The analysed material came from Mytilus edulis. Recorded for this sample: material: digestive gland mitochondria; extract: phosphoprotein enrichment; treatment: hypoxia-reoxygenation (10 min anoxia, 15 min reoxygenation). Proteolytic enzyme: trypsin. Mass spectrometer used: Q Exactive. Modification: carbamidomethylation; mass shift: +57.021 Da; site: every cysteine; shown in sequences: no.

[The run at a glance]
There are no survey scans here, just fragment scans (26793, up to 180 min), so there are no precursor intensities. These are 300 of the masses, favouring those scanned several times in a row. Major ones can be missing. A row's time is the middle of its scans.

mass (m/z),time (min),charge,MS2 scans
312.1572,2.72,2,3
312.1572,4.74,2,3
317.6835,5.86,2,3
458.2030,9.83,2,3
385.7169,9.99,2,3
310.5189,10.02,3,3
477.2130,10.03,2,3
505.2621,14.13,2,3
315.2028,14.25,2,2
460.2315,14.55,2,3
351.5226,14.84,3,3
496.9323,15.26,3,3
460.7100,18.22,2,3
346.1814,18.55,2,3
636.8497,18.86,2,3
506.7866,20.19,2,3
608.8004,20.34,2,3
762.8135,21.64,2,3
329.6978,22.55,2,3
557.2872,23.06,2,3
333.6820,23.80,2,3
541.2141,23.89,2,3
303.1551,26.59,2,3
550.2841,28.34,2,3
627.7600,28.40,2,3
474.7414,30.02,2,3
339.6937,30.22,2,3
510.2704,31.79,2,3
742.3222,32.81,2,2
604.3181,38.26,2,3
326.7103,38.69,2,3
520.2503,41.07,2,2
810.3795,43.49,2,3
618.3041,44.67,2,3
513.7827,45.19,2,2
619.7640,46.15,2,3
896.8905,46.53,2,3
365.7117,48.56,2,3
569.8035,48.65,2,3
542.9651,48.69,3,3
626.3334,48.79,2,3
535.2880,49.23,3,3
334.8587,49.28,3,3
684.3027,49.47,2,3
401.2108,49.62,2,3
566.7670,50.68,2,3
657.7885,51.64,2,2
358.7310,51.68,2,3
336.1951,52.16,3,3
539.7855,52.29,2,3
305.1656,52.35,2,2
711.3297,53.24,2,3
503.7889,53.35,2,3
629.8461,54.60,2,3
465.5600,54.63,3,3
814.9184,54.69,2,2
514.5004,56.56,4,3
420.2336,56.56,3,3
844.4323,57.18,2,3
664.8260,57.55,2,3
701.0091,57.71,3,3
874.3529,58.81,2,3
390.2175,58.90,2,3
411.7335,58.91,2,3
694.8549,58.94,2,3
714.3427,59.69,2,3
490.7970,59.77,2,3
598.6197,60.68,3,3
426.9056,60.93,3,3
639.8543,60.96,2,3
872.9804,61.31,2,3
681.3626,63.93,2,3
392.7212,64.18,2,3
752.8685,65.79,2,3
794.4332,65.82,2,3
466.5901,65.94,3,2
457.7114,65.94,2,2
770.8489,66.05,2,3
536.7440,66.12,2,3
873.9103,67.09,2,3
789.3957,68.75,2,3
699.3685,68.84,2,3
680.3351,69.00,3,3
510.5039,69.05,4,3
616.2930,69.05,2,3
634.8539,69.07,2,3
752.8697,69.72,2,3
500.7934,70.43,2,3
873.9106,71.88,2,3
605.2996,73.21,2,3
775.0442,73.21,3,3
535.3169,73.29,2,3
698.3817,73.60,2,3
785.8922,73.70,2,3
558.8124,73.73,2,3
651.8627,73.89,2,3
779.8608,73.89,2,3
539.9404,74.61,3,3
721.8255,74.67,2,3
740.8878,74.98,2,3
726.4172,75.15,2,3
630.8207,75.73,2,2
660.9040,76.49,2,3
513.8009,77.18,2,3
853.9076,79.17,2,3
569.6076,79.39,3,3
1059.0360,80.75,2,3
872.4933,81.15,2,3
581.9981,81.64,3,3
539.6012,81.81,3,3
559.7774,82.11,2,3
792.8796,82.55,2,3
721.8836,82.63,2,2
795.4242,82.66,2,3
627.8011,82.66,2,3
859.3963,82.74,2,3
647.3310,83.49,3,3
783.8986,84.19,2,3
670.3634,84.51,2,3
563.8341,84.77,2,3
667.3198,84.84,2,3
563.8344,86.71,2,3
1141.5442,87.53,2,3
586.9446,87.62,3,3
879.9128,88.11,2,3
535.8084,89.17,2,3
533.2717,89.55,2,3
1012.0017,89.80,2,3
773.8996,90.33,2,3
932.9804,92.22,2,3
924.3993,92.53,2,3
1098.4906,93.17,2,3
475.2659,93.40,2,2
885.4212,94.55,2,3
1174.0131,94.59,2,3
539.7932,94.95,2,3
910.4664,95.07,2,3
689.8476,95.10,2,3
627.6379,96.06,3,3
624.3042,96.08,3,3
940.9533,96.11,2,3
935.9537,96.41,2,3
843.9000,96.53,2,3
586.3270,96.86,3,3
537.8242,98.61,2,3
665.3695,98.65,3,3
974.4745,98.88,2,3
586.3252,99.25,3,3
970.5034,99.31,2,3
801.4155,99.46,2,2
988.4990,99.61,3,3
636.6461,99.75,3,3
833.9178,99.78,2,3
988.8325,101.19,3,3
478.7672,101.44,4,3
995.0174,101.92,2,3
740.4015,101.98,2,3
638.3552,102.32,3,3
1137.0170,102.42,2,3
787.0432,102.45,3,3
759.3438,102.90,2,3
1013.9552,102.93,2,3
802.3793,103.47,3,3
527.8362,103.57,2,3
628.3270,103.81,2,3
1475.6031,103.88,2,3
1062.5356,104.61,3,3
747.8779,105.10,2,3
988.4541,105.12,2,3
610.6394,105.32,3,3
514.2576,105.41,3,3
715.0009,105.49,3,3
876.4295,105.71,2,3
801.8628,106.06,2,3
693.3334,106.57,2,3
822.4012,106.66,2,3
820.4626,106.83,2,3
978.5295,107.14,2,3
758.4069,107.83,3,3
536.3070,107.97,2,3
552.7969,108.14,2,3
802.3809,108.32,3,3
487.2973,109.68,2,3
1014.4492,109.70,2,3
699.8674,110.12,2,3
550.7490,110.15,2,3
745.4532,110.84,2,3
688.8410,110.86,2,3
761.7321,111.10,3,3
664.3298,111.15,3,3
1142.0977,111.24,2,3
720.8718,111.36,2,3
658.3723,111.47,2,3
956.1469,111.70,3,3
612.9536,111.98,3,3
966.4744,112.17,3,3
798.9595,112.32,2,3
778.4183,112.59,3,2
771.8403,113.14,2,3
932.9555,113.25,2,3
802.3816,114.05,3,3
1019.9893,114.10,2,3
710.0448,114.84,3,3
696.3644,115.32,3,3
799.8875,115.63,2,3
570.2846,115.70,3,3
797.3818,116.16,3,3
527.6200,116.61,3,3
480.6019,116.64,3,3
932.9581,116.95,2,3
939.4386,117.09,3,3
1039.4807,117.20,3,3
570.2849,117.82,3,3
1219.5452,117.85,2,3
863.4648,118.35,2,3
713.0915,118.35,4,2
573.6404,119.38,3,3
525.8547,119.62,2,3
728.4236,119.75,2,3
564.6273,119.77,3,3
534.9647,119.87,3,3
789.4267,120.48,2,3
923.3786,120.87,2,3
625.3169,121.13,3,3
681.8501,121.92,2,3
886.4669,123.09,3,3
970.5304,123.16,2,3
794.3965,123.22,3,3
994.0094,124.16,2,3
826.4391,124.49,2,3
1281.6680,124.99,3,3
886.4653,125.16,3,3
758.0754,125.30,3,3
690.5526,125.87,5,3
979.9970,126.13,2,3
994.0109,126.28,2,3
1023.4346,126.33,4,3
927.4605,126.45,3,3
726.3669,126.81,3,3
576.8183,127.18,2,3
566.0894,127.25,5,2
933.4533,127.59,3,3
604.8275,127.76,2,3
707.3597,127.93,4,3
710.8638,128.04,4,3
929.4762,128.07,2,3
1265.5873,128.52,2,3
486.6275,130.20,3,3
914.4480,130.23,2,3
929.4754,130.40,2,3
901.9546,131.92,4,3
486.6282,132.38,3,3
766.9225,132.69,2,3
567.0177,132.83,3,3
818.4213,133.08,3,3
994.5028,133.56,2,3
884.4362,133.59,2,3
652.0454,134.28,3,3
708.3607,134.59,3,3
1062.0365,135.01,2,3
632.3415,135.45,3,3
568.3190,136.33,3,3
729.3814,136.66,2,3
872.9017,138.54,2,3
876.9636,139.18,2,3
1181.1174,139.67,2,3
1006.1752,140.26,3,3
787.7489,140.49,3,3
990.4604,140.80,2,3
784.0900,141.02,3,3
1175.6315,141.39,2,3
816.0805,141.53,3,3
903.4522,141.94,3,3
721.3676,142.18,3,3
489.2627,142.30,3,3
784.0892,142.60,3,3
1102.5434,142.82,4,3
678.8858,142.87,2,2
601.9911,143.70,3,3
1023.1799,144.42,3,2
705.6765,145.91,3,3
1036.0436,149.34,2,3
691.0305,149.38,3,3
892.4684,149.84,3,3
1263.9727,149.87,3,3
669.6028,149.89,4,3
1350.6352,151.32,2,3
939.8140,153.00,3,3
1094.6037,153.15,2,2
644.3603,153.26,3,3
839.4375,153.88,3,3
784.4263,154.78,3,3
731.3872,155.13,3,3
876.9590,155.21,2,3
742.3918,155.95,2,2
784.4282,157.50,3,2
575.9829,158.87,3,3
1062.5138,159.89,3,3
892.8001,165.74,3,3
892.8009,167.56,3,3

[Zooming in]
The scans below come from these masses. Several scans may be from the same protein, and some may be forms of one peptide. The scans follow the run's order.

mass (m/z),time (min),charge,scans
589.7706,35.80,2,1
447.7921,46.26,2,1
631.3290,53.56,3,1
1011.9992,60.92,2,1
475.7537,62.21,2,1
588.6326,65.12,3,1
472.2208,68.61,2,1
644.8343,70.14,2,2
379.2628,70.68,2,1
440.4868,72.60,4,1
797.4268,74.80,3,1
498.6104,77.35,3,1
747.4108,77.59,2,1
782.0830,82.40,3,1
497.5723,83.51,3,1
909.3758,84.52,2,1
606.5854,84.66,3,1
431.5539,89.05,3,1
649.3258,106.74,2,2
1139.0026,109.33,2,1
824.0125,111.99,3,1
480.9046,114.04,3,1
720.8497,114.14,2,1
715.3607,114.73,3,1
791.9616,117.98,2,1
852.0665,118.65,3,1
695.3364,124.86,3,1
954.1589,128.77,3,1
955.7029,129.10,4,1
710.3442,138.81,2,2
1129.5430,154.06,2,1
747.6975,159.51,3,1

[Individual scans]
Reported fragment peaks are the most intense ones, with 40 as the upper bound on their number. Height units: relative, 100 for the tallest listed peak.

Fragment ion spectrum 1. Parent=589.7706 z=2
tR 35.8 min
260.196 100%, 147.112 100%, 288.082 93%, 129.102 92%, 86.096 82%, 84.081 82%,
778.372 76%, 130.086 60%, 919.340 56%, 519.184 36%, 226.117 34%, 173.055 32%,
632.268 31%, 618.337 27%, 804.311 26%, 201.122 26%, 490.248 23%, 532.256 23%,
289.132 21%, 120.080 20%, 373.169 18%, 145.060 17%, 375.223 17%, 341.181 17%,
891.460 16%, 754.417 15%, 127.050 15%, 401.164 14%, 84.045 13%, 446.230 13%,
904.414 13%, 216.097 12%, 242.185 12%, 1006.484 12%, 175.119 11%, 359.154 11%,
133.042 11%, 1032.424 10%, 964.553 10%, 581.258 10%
Peak annotations:
imm(K-NH3)	84.081
imm(L/I)	86.096
y1-H2O	129.102
y1-NH3	130.086
imm(C(cam))	133.042
a2	145.060
y1	147.112
b2	173.055
y2-H2O	242.185
y2	260.196
b3	288.082
internal CK	289.132
internal KDD	359.154
a4	373.169
y3	375.223
b4	401.164
y7^2	446.230
y4	490.248
internal CKDD	519.184
y9^2	532.256
parent-NH3^2	581.258
y5	618.337
y6	778.372
b7	804.311
y7	891.460
b8	919.340
y8	1006.484
b9	1032.424
Top candidate: N(deam)GDICKDDLK
Conf.: 99%

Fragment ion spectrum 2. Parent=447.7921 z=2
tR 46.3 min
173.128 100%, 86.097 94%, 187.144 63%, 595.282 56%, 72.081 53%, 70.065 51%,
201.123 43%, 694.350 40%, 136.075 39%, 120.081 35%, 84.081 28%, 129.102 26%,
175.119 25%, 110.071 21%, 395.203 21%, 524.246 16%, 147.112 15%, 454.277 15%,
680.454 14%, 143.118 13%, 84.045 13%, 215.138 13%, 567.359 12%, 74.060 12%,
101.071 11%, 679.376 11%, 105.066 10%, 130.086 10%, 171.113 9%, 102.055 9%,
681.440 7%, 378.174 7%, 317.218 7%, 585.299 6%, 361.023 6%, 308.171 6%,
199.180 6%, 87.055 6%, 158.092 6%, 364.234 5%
Peak annotations:
a1	74.060
imm(K-NH3)	84.081
imm(L/I)	86.097
imm(H)	110.071
y1-H2O	129.102
y1-NH3	130.086
y1	147.112
a2	187.144
b2	215.138
internal IHG	308.171
y3	317.218
internal IIH	364.234
y4	454.277
y5	567.359
Top candidate: TLIIHGLK
Conf.: 99%
Probable second peptide in the scan: SLVAEYGR [z=2] - y1 175.119, b2 201.123, y3 395.203, y4 524.246, y5 595.282, y6 694.350

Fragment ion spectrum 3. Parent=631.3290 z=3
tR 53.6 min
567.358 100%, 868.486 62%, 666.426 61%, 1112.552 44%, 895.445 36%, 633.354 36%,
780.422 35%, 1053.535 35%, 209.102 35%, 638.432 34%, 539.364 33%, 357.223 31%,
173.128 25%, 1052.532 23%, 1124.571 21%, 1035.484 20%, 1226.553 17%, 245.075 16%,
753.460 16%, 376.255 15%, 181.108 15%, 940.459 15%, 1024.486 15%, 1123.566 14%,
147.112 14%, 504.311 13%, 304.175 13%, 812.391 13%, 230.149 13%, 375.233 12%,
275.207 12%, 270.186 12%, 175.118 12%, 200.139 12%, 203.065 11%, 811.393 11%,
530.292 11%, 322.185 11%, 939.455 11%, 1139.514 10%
Peak annotations:
y1	147.112
a2	173.128
internal SD	203.065
internal TK	230.149
internal DE	245.075
y2	275.207
b3	357.223
y3	376.255
y4	504.311
a5	539.364
b5	567.358
y5	633.354
a6	638.432
b6	666.426
b7	753.460
y6	780.422
b8	868.486
y7	895.445
y8	1024.486
b10	1112.552
y9	1139.514
y10	1226.553
Top candidate: TVRPLVSDEDFEQTKK
Conf.: 99%
Probable second peptide in the scan: HAIQSFSDSLR [z=2] - y1 175.118, b2 209.102, b3 322.185, y3 375.233, y7 811.393, y8 939.455, y9 1052.532, y10 1123.566

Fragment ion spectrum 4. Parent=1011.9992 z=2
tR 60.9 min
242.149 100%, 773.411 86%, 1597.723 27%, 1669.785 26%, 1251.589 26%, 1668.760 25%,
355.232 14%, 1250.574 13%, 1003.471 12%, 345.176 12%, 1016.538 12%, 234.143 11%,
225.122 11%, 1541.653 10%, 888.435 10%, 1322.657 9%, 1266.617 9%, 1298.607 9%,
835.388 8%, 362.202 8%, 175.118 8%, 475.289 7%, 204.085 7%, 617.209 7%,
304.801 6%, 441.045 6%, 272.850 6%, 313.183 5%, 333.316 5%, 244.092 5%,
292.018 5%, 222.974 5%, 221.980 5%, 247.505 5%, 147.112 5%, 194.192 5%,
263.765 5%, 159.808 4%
Peak annotations:
y1	147.112
b2-NH3	225.122
y2	234.143
b2	242.149
internal QIA	313.183
y3-NH3	345.176
b3	355.232
y3	362.202
y4	475.289
y7	773.411
y8	888.435
y9	1016.538
b11	1250.574
y11	1266.617
y14	1597.723
y15	1668.760
Top candidate: LQIASDESYKDPSNIQSK
Conf.: 99%

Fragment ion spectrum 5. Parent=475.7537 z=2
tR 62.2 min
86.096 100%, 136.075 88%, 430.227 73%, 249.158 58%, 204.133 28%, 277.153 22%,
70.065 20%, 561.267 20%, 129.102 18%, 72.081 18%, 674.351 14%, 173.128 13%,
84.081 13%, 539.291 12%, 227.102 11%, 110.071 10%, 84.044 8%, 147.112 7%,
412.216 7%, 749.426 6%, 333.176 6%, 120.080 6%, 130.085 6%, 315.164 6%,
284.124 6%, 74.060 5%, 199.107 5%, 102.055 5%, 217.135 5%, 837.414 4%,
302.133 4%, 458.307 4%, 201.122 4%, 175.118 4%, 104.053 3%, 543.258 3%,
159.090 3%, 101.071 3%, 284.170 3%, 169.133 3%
Peak annotations:
imm(P)	70.065
imm(E-H2O)	84.044
imm(K-NH3)	84.081
imm(L/I)	86.096
imm(E)	102.055
imm(M)	104.053
y1-H2O	129.102
y1-NH3	130.085
imm(Y)	136.075
y1	147.112
internal PE-CO	199.107
y2	204.133
internal PE	227.102
a2	249.158
b2	277.153
internal PEG	284.124
y3-H2O	315.164
y3	333.176
y4-H2O	412.216
y4	430.227
y5-H2O	543.258
y5	561.267
y6	674.351
y7	837.414
Top candidate: LYIMPEGK
Conf.: 99%

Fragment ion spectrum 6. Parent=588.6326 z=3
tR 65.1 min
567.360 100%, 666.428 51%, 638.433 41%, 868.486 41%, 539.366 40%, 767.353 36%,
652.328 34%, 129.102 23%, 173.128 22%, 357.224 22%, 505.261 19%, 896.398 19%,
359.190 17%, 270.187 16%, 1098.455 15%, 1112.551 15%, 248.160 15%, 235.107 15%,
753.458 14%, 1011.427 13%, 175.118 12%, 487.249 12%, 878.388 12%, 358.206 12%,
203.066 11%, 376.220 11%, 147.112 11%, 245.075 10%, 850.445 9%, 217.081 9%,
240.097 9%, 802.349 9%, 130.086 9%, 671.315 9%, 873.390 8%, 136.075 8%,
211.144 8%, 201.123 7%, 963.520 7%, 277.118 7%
Compared with scan 3, this peptide measures about 128.09 Da lighter. The peaks in common include scan 3's b3, b5, b6, b7, b8, b10 and y1. Shifted by that mass: that scan's y3 to 248.160 (y2 here), y4 to 376.220 (y3 here), y5 to 505.261 (y4 here), y6 to 652.328 (y5 here), y7 to 767.353 (y6 here).
Peak annotations:
y1-H2O	129.102
y1-NH3	130.086
y1	147.112
a2	173.128
b2	201.123
internal SD	203.066
internal PL	211.144
internal DE-CO	217.081
internal DE	245.075
y2	248.160
internal FE	277.118
b3	357.224
y3-H2O	358.206
y3-NH3	359.190
y3	376.220
y4-H2O	487.249
y4	505.261
a5	539.366
b5	567.360
a6	638.433
y5	652.328
b6	666.428
b7	753.458
y6	767.353
b8	868.486
y7-H2O	878.388
y7	896.398
y8	1011.427
y9	1098.455
b10	1112.551
Top candidate: TVRPLVSDEDFEQTK
Conf.: 99%

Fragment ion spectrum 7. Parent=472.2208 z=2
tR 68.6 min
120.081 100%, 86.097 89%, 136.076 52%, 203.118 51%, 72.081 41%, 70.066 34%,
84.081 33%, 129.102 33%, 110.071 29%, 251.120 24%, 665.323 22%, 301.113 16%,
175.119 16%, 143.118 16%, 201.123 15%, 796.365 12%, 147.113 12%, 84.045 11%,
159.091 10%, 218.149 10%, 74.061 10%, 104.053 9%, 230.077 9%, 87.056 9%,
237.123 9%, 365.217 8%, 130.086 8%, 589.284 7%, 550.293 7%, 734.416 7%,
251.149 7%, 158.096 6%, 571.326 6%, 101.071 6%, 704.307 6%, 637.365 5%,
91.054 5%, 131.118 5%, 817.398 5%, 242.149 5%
Peak annotations:
imm(K-NH3)	84.081
imm(N)	87.056
imm(M)	104.053
imm(F)	120.081
y1-H2O	129.102
y1-NH3	130.086
y1	147.113
y2-NH3	201.123
y2	218.149
a2	251.120
internal DNA	301.113
y3	365.217
y5	550.293
y6	665.323
y7	796.365
Top candidate: FMDNAFAK
Conf.: 99%

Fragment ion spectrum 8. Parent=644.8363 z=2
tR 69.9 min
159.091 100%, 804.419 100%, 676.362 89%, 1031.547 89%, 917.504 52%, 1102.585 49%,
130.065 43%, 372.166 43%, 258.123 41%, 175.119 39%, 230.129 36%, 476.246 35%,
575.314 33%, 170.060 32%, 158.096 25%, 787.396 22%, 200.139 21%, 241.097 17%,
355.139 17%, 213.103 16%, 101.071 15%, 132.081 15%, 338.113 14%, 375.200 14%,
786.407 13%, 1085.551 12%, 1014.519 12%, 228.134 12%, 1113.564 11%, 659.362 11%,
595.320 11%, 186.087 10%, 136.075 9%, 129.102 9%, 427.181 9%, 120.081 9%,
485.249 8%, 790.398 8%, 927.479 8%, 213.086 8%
Peak annotations:
imm(Q)	101.071
imm(W)	159.091
y1	175.119
internal AN	186.087
internal NL-CO	200.139
internal NL	228.134
a2	230.129
b2	258.123
b3-NH3	355.139
b3	372.166
y3	375.200
y4	476.246
b4	485.249
y5	575.314
y6	676.362
y7-H2O	786.407
y7-NH3	787.396
y7	804.419
y8	917.504
y9-NH3	1014.519
y9	1031.547
y10-NH3	1085.551
y10	1102.585
Top candidate: WANLQTVTAER
Conf.: 99%

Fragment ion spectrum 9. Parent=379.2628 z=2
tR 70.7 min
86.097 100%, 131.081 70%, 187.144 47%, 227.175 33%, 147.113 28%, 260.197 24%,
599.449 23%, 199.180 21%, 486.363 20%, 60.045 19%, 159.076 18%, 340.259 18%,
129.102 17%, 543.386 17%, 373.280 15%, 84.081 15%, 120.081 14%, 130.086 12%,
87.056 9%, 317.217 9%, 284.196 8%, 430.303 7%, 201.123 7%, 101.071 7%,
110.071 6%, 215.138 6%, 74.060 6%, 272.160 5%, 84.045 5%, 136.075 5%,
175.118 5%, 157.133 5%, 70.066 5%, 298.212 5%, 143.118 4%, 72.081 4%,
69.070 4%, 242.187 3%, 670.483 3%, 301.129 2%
Peak annotations:
a1	60.045
imm(K-NH3)	84.081
imm(L/I)	86.097
y1-H2O	129.102
y1-NH3	130.086
a2	131.081
y1	147.113
b2	159.076
internal LL-CO	199.180
internal LL	227.175
y2-H2O	242.187
y2	260.197
b3	272.160
internal ALL	298.212
internal LLL	340.259
y3	373.280
y4	486.363
y5	599.449
y6	670.483
Top candidate: SALLLIK
Conf.: 98%

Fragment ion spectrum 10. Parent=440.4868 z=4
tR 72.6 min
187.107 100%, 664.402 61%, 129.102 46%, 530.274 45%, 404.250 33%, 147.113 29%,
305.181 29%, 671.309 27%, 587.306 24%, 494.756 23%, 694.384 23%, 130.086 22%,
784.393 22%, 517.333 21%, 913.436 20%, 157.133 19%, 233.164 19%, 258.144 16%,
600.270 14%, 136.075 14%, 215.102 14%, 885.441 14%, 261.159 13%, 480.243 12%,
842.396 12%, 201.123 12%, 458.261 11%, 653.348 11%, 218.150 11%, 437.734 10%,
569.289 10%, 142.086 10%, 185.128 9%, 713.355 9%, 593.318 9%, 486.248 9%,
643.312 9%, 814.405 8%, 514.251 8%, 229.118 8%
Peak annotations:
y1-H2O	129.102
y1-NH3	130.086
y1	147.113
y2-H2O	258.144
y7^2	437.734
b4	458.261
y8-NH3^2	486.248
y8^2	494.756
y9^2	530.274
b5-H2O	569.289
b5	587.306
Top candidate: TKLDELANAREELEK
Conf.: 90%

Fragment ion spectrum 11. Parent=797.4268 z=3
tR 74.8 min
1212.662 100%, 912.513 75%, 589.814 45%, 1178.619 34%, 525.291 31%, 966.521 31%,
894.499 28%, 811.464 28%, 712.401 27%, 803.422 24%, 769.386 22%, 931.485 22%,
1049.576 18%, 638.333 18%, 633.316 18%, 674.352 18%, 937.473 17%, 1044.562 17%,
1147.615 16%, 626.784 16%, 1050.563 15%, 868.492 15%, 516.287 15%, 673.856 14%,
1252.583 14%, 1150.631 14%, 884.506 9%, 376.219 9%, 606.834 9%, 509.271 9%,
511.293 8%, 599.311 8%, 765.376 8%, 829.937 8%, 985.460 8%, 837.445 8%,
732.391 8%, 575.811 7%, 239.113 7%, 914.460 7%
Peak annotations:
internal TH	239.113
y4	376.219
b9-H2O^2	516.287
b9^2	525.291
b10^2	589.814
b5	599.311
y12^2	606.834
y6	633.316
b11^2	638.333
b12^2	673.856
b12^2 13C	674.352
b6	712.401
y7	732.391
y8	803.422
b7	811.464
b15^2	829.937
b8-H2O	894.499
b8	912.513
y9-NH3	914.460
y9	931.485
y10	1044.562
b9	1049.576
b10	1178.619
y12	1212.662
Top candidate: RLEAELVTHEPAIQAVQETGAK
Conf.: 99%

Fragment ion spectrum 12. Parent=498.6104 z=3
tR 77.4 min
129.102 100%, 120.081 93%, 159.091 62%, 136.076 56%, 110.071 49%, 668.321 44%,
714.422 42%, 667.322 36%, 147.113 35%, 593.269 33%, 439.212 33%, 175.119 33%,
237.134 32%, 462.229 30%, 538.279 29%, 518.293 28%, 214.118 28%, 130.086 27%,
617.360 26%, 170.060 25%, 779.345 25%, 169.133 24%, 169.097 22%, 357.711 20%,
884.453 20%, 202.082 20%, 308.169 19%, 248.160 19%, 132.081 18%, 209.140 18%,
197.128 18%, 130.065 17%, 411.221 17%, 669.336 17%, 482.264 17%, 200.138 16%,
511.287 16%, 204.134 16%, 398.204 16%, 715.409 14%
Peak annotations:
imm(H)	110.071
y1-H2O	129.102
y1-NH3	130.086
y1	147.113
y2	204.134
a2	209.140
b2	237.134
b3	308.169
y7^2	357.711
internal PVSN	398.204
b4	439.212
internal PVSNI	511.287
y5	518.293
b5	538.279
y6	617.360
b6	667.322
Top candidate: HVAMVELPVSNIGK
Conf.: 99%

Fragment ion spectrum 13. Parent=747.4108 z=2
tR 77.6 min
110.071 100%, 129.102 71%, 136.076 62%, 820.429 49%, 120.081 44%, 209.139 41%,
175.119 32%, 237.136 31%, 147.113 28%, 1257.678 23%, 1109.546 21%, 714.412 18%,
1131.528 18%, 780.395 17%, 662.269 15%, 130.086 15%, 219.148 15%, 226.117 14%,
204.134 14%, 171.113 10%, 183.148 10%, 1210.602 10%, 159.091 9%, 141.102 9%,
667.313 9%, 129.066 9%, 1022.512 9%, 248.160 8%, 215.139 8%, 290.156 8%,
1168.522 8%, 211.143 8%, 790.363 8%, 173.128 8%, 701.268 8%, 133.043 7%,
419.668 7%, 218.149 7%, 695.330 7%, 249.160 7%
Same neutral mass as scan 12, in a different charge state and at about the same time. Recurring here: scan 12's b2, b6, y1 and y2.
Peak annotations:
imm(H)	110.071
y1-H2O	129.102
y1-NH3	130.086
y1	147.113
y2	204.134
a2	209.139
b2	237.136
b3-H2O	290.156
b6	667.313
y7	714.412
b7	780.395
y12	1257.678
Top candidate: HVAMVELPVSNIGK
Conf.: 90%

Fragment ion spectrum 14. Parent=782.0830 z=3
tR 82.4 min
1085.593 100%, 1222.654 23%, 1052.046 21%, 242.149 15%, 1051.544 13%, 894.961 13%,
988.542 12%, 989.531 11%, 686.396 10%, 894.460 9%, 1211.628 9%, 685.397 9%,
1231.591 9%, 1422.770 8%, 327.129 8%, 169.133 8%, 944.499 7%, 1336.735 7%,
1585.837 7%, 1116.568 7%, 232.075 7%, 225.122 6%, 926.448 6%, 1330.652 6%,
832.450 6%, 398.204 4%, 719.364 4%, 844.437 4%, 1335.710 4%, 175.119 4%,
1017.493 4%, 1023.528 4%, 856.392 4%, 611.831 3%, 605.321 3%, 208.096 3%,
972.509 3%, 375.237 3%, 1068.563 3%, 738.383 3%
Peak annotations: no assignments
Top candidate: not identified

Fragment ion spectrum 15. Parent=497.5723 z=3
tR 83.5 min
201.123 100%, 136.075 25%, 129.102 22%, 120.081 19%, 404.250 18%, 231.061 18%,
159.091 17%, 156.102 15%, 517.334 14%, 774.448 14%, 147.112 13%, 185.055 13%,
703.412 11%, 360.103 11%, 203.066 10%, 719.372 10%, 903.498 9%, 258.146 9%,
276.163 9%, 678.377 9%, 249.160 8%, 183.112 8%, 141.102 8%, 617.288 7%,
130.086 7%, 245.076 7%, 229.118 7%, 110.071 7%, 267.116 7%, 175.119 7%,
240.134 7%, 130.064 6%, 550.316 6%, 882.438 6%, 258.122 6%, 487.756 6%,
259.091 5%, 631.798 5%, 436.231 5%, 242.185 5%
Peak annotations:
y1-H2O	129.102
y1-NH3	130.086
y1	147.112
imm(W)	159.091
a2	201.123
internal DD-CO	203.066
b2	229.118
internal DD	231.061
internal IK	242.185
internal DE	245.076
internal AW	258.122
y2-H2O	258.146
internal EE	259.091
internal DDE	360.103
y3	404.250
y4	517.334
y10^2	631.798
y5	703.412
y6	774.448
y7	903.498
Top candidate: DIDDEEAWIKEK
Conf.: 99%

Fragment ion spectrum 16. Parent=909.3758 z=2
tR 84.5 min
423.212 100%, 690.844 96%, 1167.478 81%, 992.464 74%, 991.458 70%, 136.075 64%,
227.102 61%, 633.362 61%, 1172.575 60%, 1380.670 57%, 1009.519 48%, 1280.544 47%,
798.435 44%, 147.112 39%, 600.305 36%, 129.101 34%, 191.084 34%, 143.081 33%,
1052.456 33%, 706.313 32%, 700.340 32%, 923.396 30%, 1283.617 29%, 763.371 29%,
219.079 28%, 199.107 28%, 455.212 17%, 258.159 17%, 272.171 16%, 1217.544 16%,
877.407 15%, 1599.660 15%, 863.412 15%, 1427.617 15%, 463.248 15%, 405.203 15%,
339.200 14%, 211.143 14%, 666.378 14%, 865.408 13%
Peak annotations:
y1-H2O	129.101
imm(Y)	136.075
y1	147.112
a2	191.084
b2	219.079
y5	463.248
y6	600.305
y7	763.371
y8	923.396
y9	1052.456
y10	1167.478
y11	1280.544
y12	1427.617
y14	1599.660
Top candidate: SMGDFLDECYHGTSAK
Conf.: 99%
Probable second peptide in the scan: QLPVPPMDAAPASPAEVK [z=2] - b3 339.200, y8 798.435, y13 1283.617, y14 1380.670

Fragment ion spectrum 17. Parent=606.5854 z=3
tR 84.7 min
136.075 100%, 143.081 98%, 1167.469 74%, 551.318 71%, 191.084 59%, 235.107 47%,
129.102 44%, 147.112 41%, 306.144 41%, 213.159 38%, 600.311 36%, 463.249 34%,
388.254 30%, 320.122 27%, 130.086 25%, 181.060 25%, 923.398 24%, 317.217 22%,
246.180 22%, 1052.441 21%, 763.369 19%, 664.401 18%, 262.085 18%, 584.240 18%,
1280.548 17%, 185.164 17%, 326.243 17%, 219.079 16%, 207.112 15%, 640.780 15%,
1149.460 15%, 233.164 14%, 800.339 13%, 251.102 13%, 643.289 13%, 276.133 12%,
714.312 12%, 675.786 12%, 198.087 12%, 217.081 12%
The same neutral mass as scan 16, in a different charge state and at about the same time. Shared peaks include scan 16's y1, y5, y6, y7, y8, y9, y10 and y11.
Peak annotations:
y1-H2O	129.102
y1-NH3	130.086
imm(Y)	136.075
y1	147.112
a2	191.084
b2	219.079
internal GDF	320.122
y5	463.249
y10^2	584.240
y6	600.311
y11^2	640.780
y12^2	714.312
y7	763.369
y14^2	800.339
y8	923.398
y9	1052.441
y10-H2O	1149.460
y10	1167.469
y11	1280.548
Top candidate: SMGDFLDECYHGTSAK
Conf.: 99%

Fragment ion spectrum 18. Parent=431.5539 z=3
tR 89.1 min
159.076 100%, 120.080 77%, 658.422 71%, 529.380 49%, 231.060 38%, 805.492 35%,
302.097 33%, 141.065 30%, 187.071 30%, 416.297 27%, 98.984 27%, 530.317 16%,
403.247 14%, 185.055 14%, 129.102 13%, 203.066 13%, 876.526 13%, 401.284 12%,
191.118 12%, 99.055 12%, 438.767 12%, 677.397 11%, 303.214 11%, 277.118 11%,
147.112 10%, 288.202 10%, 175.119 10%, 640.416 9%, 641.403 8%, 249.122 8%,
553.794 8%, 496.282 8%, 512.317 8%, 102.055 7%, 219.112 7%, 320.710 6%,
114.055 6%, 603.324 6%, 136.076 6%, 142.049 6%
Peak annotations:
imm(E)	102.055
imm(F)	120.080
y1-H2O	129.102
y1	147.112
a2	159.076
b2	187.071
internal AF-CO	191.118
internal DD-CO	203.066
internal AF	219.112
internal DD	231.060
internal FE-CO	249.122
internal FE	277.118
b3	302.097
y2	303.214
y5-H2O^2	320.710
y6^2	403.247
y3	416.297
y7^2	438.767
y8^2	496.282
internal ELIR	512.317
y4	529.380
y9^2	553.794
y5-H2O	640.416
y5	658.422
y6	805.492
y7	876.526
Top candidate: DADDAFELIRK
Conf.: 99%

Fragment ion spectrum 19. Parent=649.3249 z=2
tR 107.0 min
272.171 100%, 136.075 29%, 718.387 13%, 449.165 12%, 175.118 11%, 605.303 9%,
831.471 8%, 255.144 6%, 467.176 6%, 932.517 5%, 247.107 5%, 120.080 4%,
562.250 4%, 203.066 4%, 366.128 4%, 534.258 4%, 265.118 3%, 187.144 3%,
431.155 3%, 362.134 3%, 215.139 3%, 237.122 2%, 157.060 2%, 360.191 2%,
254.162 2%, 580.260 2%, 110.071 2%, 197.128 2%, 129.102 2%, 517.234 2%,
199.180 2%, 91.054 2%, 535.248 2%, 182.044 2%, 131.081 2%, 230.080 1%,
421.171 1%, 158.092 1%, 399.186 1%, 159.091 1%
Peak annotations:
imm(F)	120.080
imm(Y)	136.075
y1-NH3	158.092
y1	175.118
internal TL-CO	187.144
internal TL-H2O	197.128
b2	203.066
internal TL	215.139
internal YT-CO	237.122
internal YT-H2O	247.107
y2-H2O	254.162
y2-NH3	255.144
internal YT	265.118
y2	272.171
b3	366.128
b4-H2O	449.165
b4	467.176
y4-NH3	517.234
b5-H2O	562.250
b5	580.260
y5	605.303
y6	718.387
y7	831.471
y8	932.517
Top candidate: SDYTLIAFDPR
Conf.: 99%

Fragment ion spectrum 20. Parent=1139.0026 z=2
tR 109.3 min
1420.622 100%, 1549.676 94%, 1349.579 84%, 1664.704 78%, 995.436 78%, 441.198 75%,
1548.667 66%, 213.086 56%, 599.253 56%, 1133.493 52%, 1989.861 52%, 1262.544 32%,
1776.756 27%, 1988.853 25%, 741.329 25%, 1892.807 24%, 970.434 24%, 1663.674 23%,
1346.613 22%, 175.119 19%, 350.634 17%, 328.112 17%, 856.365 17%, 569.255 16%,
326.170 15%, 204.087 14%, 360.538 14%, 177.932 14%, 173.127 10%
Peak annotations:
y1	175.119
internal PD	213.086
internal PDL	326.170
internal PDLD	441.198
internal PDLDGA	569.255
y4	599.253
y6	741.329
b8	856.365
y8	970.434
y9	1133.493
y10	1262.544
y11	1349.579
y12	1420.622
y14	1548.667
y14 13C	1549.676
y15	1663.674
y16	1776.756
y18	1988.853
y18 13C	1989.861
Top candidate: WTPDLDGAASEYTQAATCYR with an M+1 precursor
Conf.: 99%

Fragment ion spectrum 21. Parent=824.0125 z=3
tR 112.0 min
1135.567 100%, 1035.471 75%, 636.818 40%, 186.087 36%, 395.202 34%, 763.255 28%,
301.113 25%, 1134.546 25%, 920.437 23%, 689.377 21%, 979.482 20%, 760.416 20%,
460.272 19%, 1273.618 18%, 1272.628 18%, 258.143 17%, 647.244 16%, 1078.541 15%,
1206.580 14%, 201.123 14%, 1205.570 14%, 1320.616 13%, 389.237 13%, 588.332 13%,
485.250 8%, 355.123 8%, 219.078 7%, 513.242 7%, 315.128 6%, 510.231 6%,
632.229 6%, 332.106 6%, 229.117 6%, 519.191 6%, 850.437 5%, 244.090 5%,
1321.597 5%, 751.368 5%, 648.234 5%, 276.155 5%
Peak annotations:
b2	186.087
internal MS	219.078
internal QD	244.090
y2-H2O	258.143
y2	276.155
b3	301.113
internal QDA	315.128
internal SED	332.106
y3	389.237
y4	460.272
b5	519.191
y5	588.332
b6	648.234
y6	689.377
y7	760.416
b7	763.255
y8	920.437
y9	1035.471
y10	1134.546
y11	1205.570
y11 13C	1206.580
y12	1320.616
Top candidate: NADMSEDMQQDAVDCATQALEK
Conf.: 99%

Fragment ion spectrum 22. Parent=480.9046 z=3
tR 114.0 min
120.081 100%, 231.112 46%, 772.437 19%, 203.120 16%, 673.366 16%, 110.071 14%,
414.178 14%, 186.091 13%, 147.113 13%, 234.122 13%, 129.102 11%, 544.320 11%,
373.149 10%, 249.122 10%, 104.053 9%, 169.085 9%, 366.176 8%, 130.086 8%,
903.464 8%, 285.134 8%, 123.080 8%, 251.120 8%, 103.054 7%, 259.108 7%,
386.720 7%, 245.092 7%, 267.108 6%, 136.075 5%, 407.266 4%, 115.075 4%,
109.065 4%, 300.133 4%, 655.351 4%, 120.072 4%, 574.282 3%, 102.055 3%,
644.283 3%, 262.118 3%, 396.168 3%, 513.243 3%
Peak annotations:
a1	102.055
imm(M)	104.053
imm(H)	110.071
imm(F)	120.081
y1-H2O	129.102
y1-NH3	130.086
y1	147.113
internal FN-CO	234.122
a2	249.122
b2-H2O	259.108
internal FN	262.118
internal EH	267.108
internal HF	285.134
internal VEH	366.176
b3-H2O	373.149
y6^2	386.720
internal EHF-H2O	396.168
y3	407.266
internal EHF	414.178
internal VEHF	513.243
y4	544.320
y9-NH3^2	574.282
y5-H2O	655.351
y5	673.366
y6	772.437
y7	903.464
Top candidate: EFNFMVEHFLK
Conf.: 99%

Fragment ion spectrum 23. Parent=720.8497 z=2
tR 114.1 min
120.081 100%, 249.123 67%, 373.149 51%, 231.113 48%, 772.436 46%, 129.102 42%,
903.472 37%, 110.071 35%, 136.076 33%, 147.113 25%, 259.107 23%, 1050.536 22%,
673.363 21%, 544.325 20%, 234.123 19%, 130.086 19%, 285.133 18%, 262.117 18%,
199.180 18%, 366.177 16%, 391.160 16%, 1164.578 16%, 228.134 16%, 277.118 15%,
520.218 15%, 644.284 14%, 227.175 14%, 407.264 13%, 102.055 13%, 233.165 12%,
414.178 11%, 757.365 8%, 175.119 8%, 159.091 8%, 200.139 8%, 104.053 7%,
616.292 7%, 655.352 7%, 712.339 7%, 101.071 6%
Same neutral mass as scan 22, at another charge and at about the same time. The peaks in common include that scan's y1, y3, y4, y5, y6 and y7.
Peak annotations:
a1	102.055
imm(M)	104.053
imm(H)	110.071
imm(F)	120.081
y1-H2O	129.102
y1-NH3	130.086
y1	147.113
internal FN-CO	234.123
a2	249.123
b2-H2O	259.107
internal FN	262.117
b2	277.118
internal HF	285.133
internal VEH	366.177
b3-H2O	373.149
b3	391.160
y3	407.264
internal EHF	414.178
b4-H2O	520.218
y4	544.325
y5-H2O	655.352
y5	673.363
parent-NH3^2	712.339
y6	772.436
y7	903.472
y8	1050.536
y9	1164.578
Top candidate: EFNFMVEHFLK
Conf.: 99%

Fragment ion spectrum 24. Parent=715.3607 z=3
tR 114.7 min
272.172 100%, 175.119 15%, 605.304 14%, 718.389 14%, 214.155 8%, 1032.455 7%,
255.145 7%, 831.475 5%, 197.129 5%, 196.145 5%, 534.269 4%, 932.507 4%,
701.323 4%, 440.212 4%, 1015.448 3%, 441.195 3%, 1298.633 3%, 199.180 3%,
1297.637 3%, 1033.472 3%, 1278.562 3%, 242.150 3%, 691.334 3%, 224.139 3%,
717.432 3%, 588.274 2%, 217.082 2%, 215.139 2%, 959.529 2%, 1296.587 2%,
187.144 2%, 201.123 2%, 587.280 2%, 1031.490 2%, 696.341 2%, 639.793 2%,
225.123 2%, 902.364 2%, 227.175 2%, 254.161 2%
Against scan 19, this peptide measures about 846.43 Da heavier. The peaks in common include scan 19's y1, y2, y6, y7 and y8.
Peak annotations:
y1	175.119
internal LT-CO	187.144
internal LT-H2O	197.129
internal LI-CO	199.180
a2	214.155
internal LT	215.139
internal TD	217.082
b2-H2O	224.139
b2-NH3	225.123
internal LI	227.175
b2	242.150
y2-H2O	254.161
y2-NH3	255.145
y2	272.172
b4-H2O	440.212
b4-NH3	441.195
y4	534.269
b5-H2O	587.280
b5-NH3	588.274
b5	605.304
b6-H2O	701.323
y6	718.389
y7	831.475
y8	932.507
b9-H2O	1031.490
b9-NH3	1032.455
b11-NH3	1296.587
y11	1297.637
y11 13C	1298.633
Top candidate: QLTDFNKSDYTLIAFDPR
Conf.: 99%

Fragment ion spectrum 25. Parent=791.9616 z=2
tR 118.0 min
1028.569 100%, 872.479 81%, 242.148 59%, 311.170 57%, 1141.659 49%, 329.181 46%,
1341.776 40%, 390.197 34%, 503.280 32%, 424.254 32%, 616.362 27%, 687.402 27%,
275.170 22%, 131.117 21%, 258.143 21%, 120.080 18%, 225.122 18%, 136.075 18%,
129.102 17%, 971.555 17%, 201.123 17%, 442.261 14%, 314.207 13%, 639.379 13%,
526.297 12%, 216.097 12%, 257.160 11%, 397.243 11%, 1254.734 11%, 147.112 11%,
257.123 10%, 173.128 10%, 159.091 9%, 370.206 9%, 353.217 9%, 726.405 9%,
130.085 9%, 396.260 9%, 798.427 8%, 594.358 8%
Peak annotations:
y1-H2O	129.102
y1-NH3	130.085
y1	147.112
internal SL-CO	173.128
internal SL	201.123
internal QS	216.097
b2-NH3	225.122
b2	242.148
internal GQA	257.123
y2-H2O	257.160
y2-NH3	258.143
y2	275.170
b3-H2O	311.170
internal SLL	314.207
b3	329.181
internal GQAL	370.206
y3	390.197
b4-H2O	424.254
b4	442.261
y4	503.280
b6-H2O	594.358
y5	616.362
y6	687.402
y14-H2O^2	726.405
y7-NH3	798.427
y8	872.479
y9	971.555
y10	1028.569
y11	1141.659
y12	1254.734
y13	1341.776
Top candidate: LQSLLGVGQALIDQK
Conf.: 99%

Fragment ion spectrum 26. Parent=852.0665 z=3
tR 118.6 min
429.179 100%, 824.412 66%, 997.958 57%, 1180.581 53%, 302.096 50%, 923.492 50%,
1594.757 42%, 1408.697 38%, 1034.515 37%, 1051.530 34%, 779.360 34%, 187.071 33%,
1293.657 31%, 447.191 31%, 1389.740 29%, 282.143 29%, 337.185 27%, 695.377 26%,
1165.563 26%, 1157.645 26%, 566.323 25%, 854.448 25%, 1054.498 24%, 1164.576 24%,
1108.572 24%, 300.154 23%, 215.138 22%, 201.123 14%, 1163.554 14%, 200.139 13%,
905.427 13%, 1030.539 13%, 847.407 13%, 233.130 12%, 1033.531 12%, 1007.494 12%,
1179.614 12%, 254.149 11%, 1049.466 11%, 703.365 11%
Peak annotations:
b2	187.071
b3-H2O	282.143
b3	300.154
internal GED	302.096
b4-H2O	429.179
b4	447.191
y4	566.323
y5	695.377
y6	824.412
y14^2	847.407
y7	923.492
y17^2	997.958
y8-H2O	1033.531
y8-NH3	1034.515
y8	1051.530
y18^2	1054.498
y9-NH3	1163.554
y9	1180.581
y10	1293.657
y11	1408.697
y13	1594.757
Top candidate: EGIM(ox)IGEDVGEDLEQVEEYQKK
Conf.: 99%

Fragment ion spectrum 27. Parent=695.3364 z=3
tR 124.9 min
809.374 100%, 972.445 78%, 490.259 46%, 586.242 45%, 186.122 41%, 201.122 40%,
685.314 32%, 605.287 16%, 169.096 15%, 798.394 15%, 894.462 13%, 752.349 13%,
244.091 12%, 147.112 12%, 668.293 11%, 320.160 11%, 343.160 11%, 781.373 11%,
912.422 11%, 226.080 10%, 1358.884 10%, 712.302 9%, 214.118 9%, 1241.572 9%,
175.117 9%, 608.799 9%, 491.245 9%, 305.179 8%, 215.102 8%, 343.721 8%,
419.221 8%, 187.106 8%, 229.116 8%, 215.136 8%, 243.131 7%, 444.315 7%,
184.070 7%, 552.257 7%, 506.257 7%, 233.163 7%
Peak annotations:
y1	147.112
a2	186.122
y2-NH3	201.122
b2	214.118
internal EN-H2O	226.080
internal VE	229.116
internal EN	244.091
y3	305.179
b3	343.160
y4	419.221
y5	490.259
b5	586.242
y6	605.287
b6-NH3	668.293
b6	685.314
y7	752.349
b7-NH3	781.373
b7	798.394
y8	809.374
b8	912.422
y9	972.445
Top candidate: NVENEVINSLYGFDANSAK
Conf.: 99%

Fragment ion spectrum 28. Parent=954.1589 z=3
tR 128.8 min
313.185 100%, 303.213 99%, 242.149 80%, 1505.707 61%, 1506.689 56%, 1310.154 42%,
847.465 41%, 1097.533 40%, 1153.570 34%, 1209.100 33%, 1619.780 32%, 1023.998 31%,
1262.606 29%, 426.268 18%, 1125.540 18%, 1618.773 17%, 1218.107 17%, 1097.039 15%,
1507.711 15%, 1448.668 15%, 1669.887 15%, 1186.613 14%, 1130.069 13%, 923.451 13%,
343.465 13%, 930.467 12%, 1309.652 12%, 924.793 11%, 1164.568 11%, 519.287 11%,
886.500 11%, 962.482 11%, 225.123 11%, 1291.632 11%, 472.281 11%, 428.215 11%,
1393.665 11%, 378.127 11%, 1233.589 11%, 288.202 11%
Peak annotations:
b2-NH3	225.123
b2	242.149
y2	303.213
b3	313.185
b4	426.268
internal ADQL	428.215
y4	519.287
y8	847.465
b8	886.500
y17^2	930.467
y9	962.482
y20^2	1097.039
y10	1125.540
y21^2	1153.570
y22-H2O^2	1209.100
y22^2	1218.107
y11	1262.606
y24^2	1310.154
y13	1448.668
y14	1505.707
y15	1618.773
y15 13C	1619.780
Top candidate: IQALQ(deam)LFADQLIGGEHYDSGAITDKR
Conf.: 60%
Other candidates: IQALQLFADQLIGGEHYDSGAITDKR with an M+1 precursor - 25%
A deamidated peptide is hard to tell from a heavier isotope of the unmodified one.

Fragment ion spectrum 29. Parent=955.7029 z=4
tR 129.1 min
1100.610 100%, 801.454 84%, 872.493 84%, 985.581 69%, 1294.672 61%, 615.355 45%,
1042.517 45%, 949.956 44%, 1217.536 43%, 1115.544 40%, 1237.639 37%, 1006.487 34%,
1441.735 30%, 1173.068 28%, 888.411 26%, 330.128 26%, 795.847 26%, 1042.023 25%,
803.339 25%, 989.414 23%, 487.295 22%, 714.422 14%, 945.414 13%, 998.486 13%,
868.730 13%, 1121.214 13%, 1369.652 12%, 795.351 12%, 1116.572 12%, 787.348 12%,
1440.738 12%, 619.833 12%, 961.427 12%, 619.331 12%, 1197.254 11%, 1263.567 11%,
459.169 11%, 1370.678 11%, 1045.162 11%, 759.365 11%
Peak annotations:
b3	330.128
b4	459.169
y4	487.295
y5	615.355
y11^2	619.331
y11^2 13C	619.833
y6	714.422
b13^2	795.351
b13^2 13C	795.847
y7	801.454
b7	803.339
y8	872.493
b24^3	945.414
y17^2	949.956
a8	961.427
y9	985.581
b8	989.414
y18^2	1006.487
y19^2	1042.023
y19^2 13C	1042.517
y10	1100.610
y20^2	1115.544
y21^2	1173.068
b10	1217.536
y12	1294.672
y13	1441.735
Top candidate: DVDETKDWIDEKDFALNNDNFGHDLASVQALQR with an M+1 precursor
Conf.: 99%

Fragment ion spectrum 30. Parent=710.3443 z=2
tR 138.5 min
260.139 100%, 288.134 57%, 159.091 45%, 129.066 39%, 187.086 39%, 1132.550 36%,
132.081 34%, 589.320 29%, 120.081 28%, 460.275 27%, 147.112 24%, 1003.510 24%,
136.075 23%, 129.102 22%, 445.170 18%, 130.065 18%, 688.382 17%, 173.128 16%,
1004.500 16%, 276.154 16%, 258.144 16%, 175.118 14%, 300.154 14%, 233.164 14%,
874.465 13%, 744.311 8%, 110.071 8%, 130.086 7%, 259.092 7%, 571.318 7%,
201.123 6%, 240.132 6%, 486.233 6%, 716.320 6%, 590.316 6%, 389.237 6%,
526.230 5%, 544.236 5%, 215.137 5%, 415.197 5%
Peak annotations:
y1-H2O	129.102
y1-NH3	130.086
y1	147.112
imm(W)	159.091
y2-H2O	258.144
internal EE	259.092
a2	260.139
y2	276.154
b2	288.134
internal VEA	300.154
y3	389.237
internal EWV	415.197
internal WEE	445.170
y4	460.275
internal WVEA	486.233
internal EEWV	544.236
y5	589.320
y6	688.382
y7	874.465
y8	1003.510
y9	1132.550
Top candidate: TWEEWVEAIEK
Conf.: 99%

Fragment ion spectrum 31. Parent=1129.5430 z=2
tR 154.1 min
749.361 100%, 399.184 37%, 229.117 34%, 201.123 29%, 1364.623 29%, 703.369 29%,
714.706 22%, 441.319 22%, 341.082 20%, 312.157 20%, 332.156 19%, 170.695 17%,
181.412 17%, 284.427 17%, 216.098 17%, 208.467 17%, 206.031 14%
Peak annotations:
a2	201.123
b2	229.117
b3-H2O	312.157
b4-H2O	399.184
y7	749.361
Top candidate: DLTSWINSM(ox)MTLVSSDELAK with an M+1 precursor
Conf.: 30%
Other candidates: DLTSWINSMM(ox)TLVSSDELAK with an M+1 precursor - 30%; other - 40%
Localization is not certain.

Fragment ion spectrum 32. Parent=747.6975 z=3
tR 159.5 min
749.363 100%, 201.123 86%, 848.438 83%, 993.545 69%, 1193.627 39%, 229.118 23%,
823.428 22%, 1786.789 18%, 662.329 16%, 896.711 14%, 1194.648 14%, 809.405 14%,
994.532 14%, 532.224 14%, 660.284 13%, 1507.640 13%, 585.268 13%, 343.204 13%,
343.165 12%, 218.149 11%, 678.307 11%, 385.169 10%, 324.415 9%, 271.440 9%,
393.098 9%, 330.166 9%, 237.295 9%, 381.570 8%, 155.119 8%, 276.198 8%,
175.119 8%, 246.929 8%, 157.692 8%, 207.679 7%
Peak annotations:
a2	201.123
y2	218.149
b2	229.118
b3	330.166
b5-H2O	585.268
y6	662.329
y7	749.363
y8	848.438
y11	1193.627
Top candidate: DLTSWINSMMTLVSSDELAK
Conf.: 90%

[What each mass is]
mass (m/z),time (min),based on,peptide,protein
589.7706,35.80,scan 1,N(deam)GDICKDDLK,BPHL (A0A8S3RQD6)
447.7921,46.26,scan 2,TLIIHGLK,BPHL (A0A8S3RQD6)
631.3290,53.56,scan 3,TVRPLVSDEDFEQTKK,"NADH dehydrogenase [ubiquinone] iron-sulfur protein 4, mitochondrial (A0A8S3Q3B8)"
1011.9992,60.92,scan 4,LQIASDESYKDPSNIQSK,SPTA (A0A8S3VJJ1)
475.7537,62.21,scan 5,LYIMPEGK,BPHL (A0A8S3RQD6)
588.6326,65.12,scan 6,TVRPLVSDEDFEQTK,"NADH dehydrogenase [ubiquinone] iron-sulfur protein 4, mitochondrial (A0A8S3Q3B8)"
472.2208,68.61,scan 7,FMDNAFAK,Gamma-soluble NSF attachment protein (A0A8S3QAW8)
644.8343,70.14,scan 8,WANLQTVTAER,SPTA (A0A8S3VJJ1)
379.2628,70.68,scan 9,SALLLIK,Gamma-soluble NSF attachment protein (A0A8S3QAW8)
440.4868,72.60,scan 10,TKLDELANAREELEK,SPTA (A0A8S3VJJ1)
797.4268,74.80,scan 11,RLEAELVTHEPAIQAVQETGAK,SPTA (A0A8S3VJJ1)
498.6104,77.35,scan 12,HVAMVELPVSNIGK,Uncharacterized protein (A0A8S3UCR0)
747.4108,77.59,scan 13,HVAMVELPVSNIGK,Uncharacterized protein (A0A8S3UCR0)
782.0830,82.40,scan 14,unassigned,-
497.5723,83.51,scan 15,DIDDEEAWIKEK,SPTA (A0A8S3VJJ1)
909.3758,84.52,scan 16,SMGDFLDECYHGTSAK,Uncharacterized protein (A0A8S3UCR0)
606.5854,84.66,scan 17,SMGDFLDECYHGTSAK,Uncharacterized protein (A0A8S3UCR0)
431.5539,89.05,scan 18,DADDAFELIRK,BPHL (A0A8S3RQD6)
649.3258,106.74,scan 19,SDYTLIAFDPR,BPHL (A0A8S3RQD6)
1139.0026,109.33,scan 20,WTPDLDGAASEYTQAATCYR with an M+1 precursor,Gamma-soluble NSF attachment protein (A0A8S3QAW8)
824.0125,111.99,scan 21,NADMSEDMQQDAVDCATQALEK,DYNLL (A0A8S3Q0J5)
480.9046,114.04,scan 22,EFNFMVEHFLK,BPHL (A0A8S3RQD6)
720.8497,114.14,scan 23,EFNFMVEHFLK,BPHL (A0A8S3RQD6)
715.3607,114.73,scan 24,QLTDFNKSDYTLIAFDPR,BPHL (A0A8S3RQD6)
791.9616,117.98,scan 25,LQSLLGVGQALIDQK,SPTA (A0A8S3VJJ1)
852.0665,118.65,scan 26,EGIM(ox)IGEDVGEDLEQVEEYQKK,SPTA (A0A8S3VJJ1)
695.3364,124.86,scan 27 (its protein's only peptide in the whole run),NVENEVINSLYGFDANSAK,NAD(P)(+)--arginine ADP-ribosyltransferase (A0A8S3S2W2) (rests on one peptide)
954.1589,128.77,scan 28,IQALQ(deam)LFADQLIGGEHYDSGAITDKR (uncertain),SPTA (A0A8S3VJJ1)
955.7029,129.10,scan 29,DVDETKDWIDEKDFALNNDNFGHDLASVQALQR with an M+1 precursor,SPTA (A0A8S3VJJ1)
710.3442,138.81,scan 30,TWEEWVEAIEK,BPHL (A0A8S3RQD6)
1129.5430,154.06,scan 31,DLTSWINSM(ox)MTLVSSDELAK with an M+1 precursor (only a guess),"SPTA (A0A8S3VJJ1), if the peptide is right"
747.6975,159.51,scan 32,DLTSWINSMMTLVSSDELAK,SPTA (A0A8S3VJJ1)

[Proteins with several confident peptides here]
- Scans 1, 2, 5, 18, 19, 22, 23, 24 and 30: 8 peptides of BPHL (MEDL_25246, A0A8S3RQD6). These scans cover residues 106-123, 143-153, 231-241, 247-256, 262-269, 290-297 and 307-317 of its 319 residues.
- Scans 3 and 6: 2 peptides of NADH dehydrogenase [ubiquinone] iron-sulfur protein 4, mitochondrial (MEDL_4373, A0A8S3Q3B8). These scans cover residues 54-69 of its 198 residues.
- Scans 4, 8, 10, 11, 15, 25, 26, 28, 29 and 32: 10 peptides of SPTA (MEDL_68691, A0A8S3VJJ1). These scans cover residues 1124-1145, 1193-1203, 1219-1251, 1313-1332, 1381-1395, 1404-1429, 1474-1491, 1509-1523, 1651-1662 and 1687-1708 of its 1787 residues. Scan 31 may belong here too.
- Scans 7, 9 and 20: 3 peptides of Gamma-soluble NSF attachment protein (MEDL_6358, A0A8S3QAW8). These scans cover residues 56-75, 189-195 and 290-297 of its 340 residues.
- Scans 12, 13, 16 and 17: 2 peptides of Uncharacterized protein (MEDL_56163, A0A8S3UCR0). These scans cover residues 360-373 and 747-762 of its 782 residues.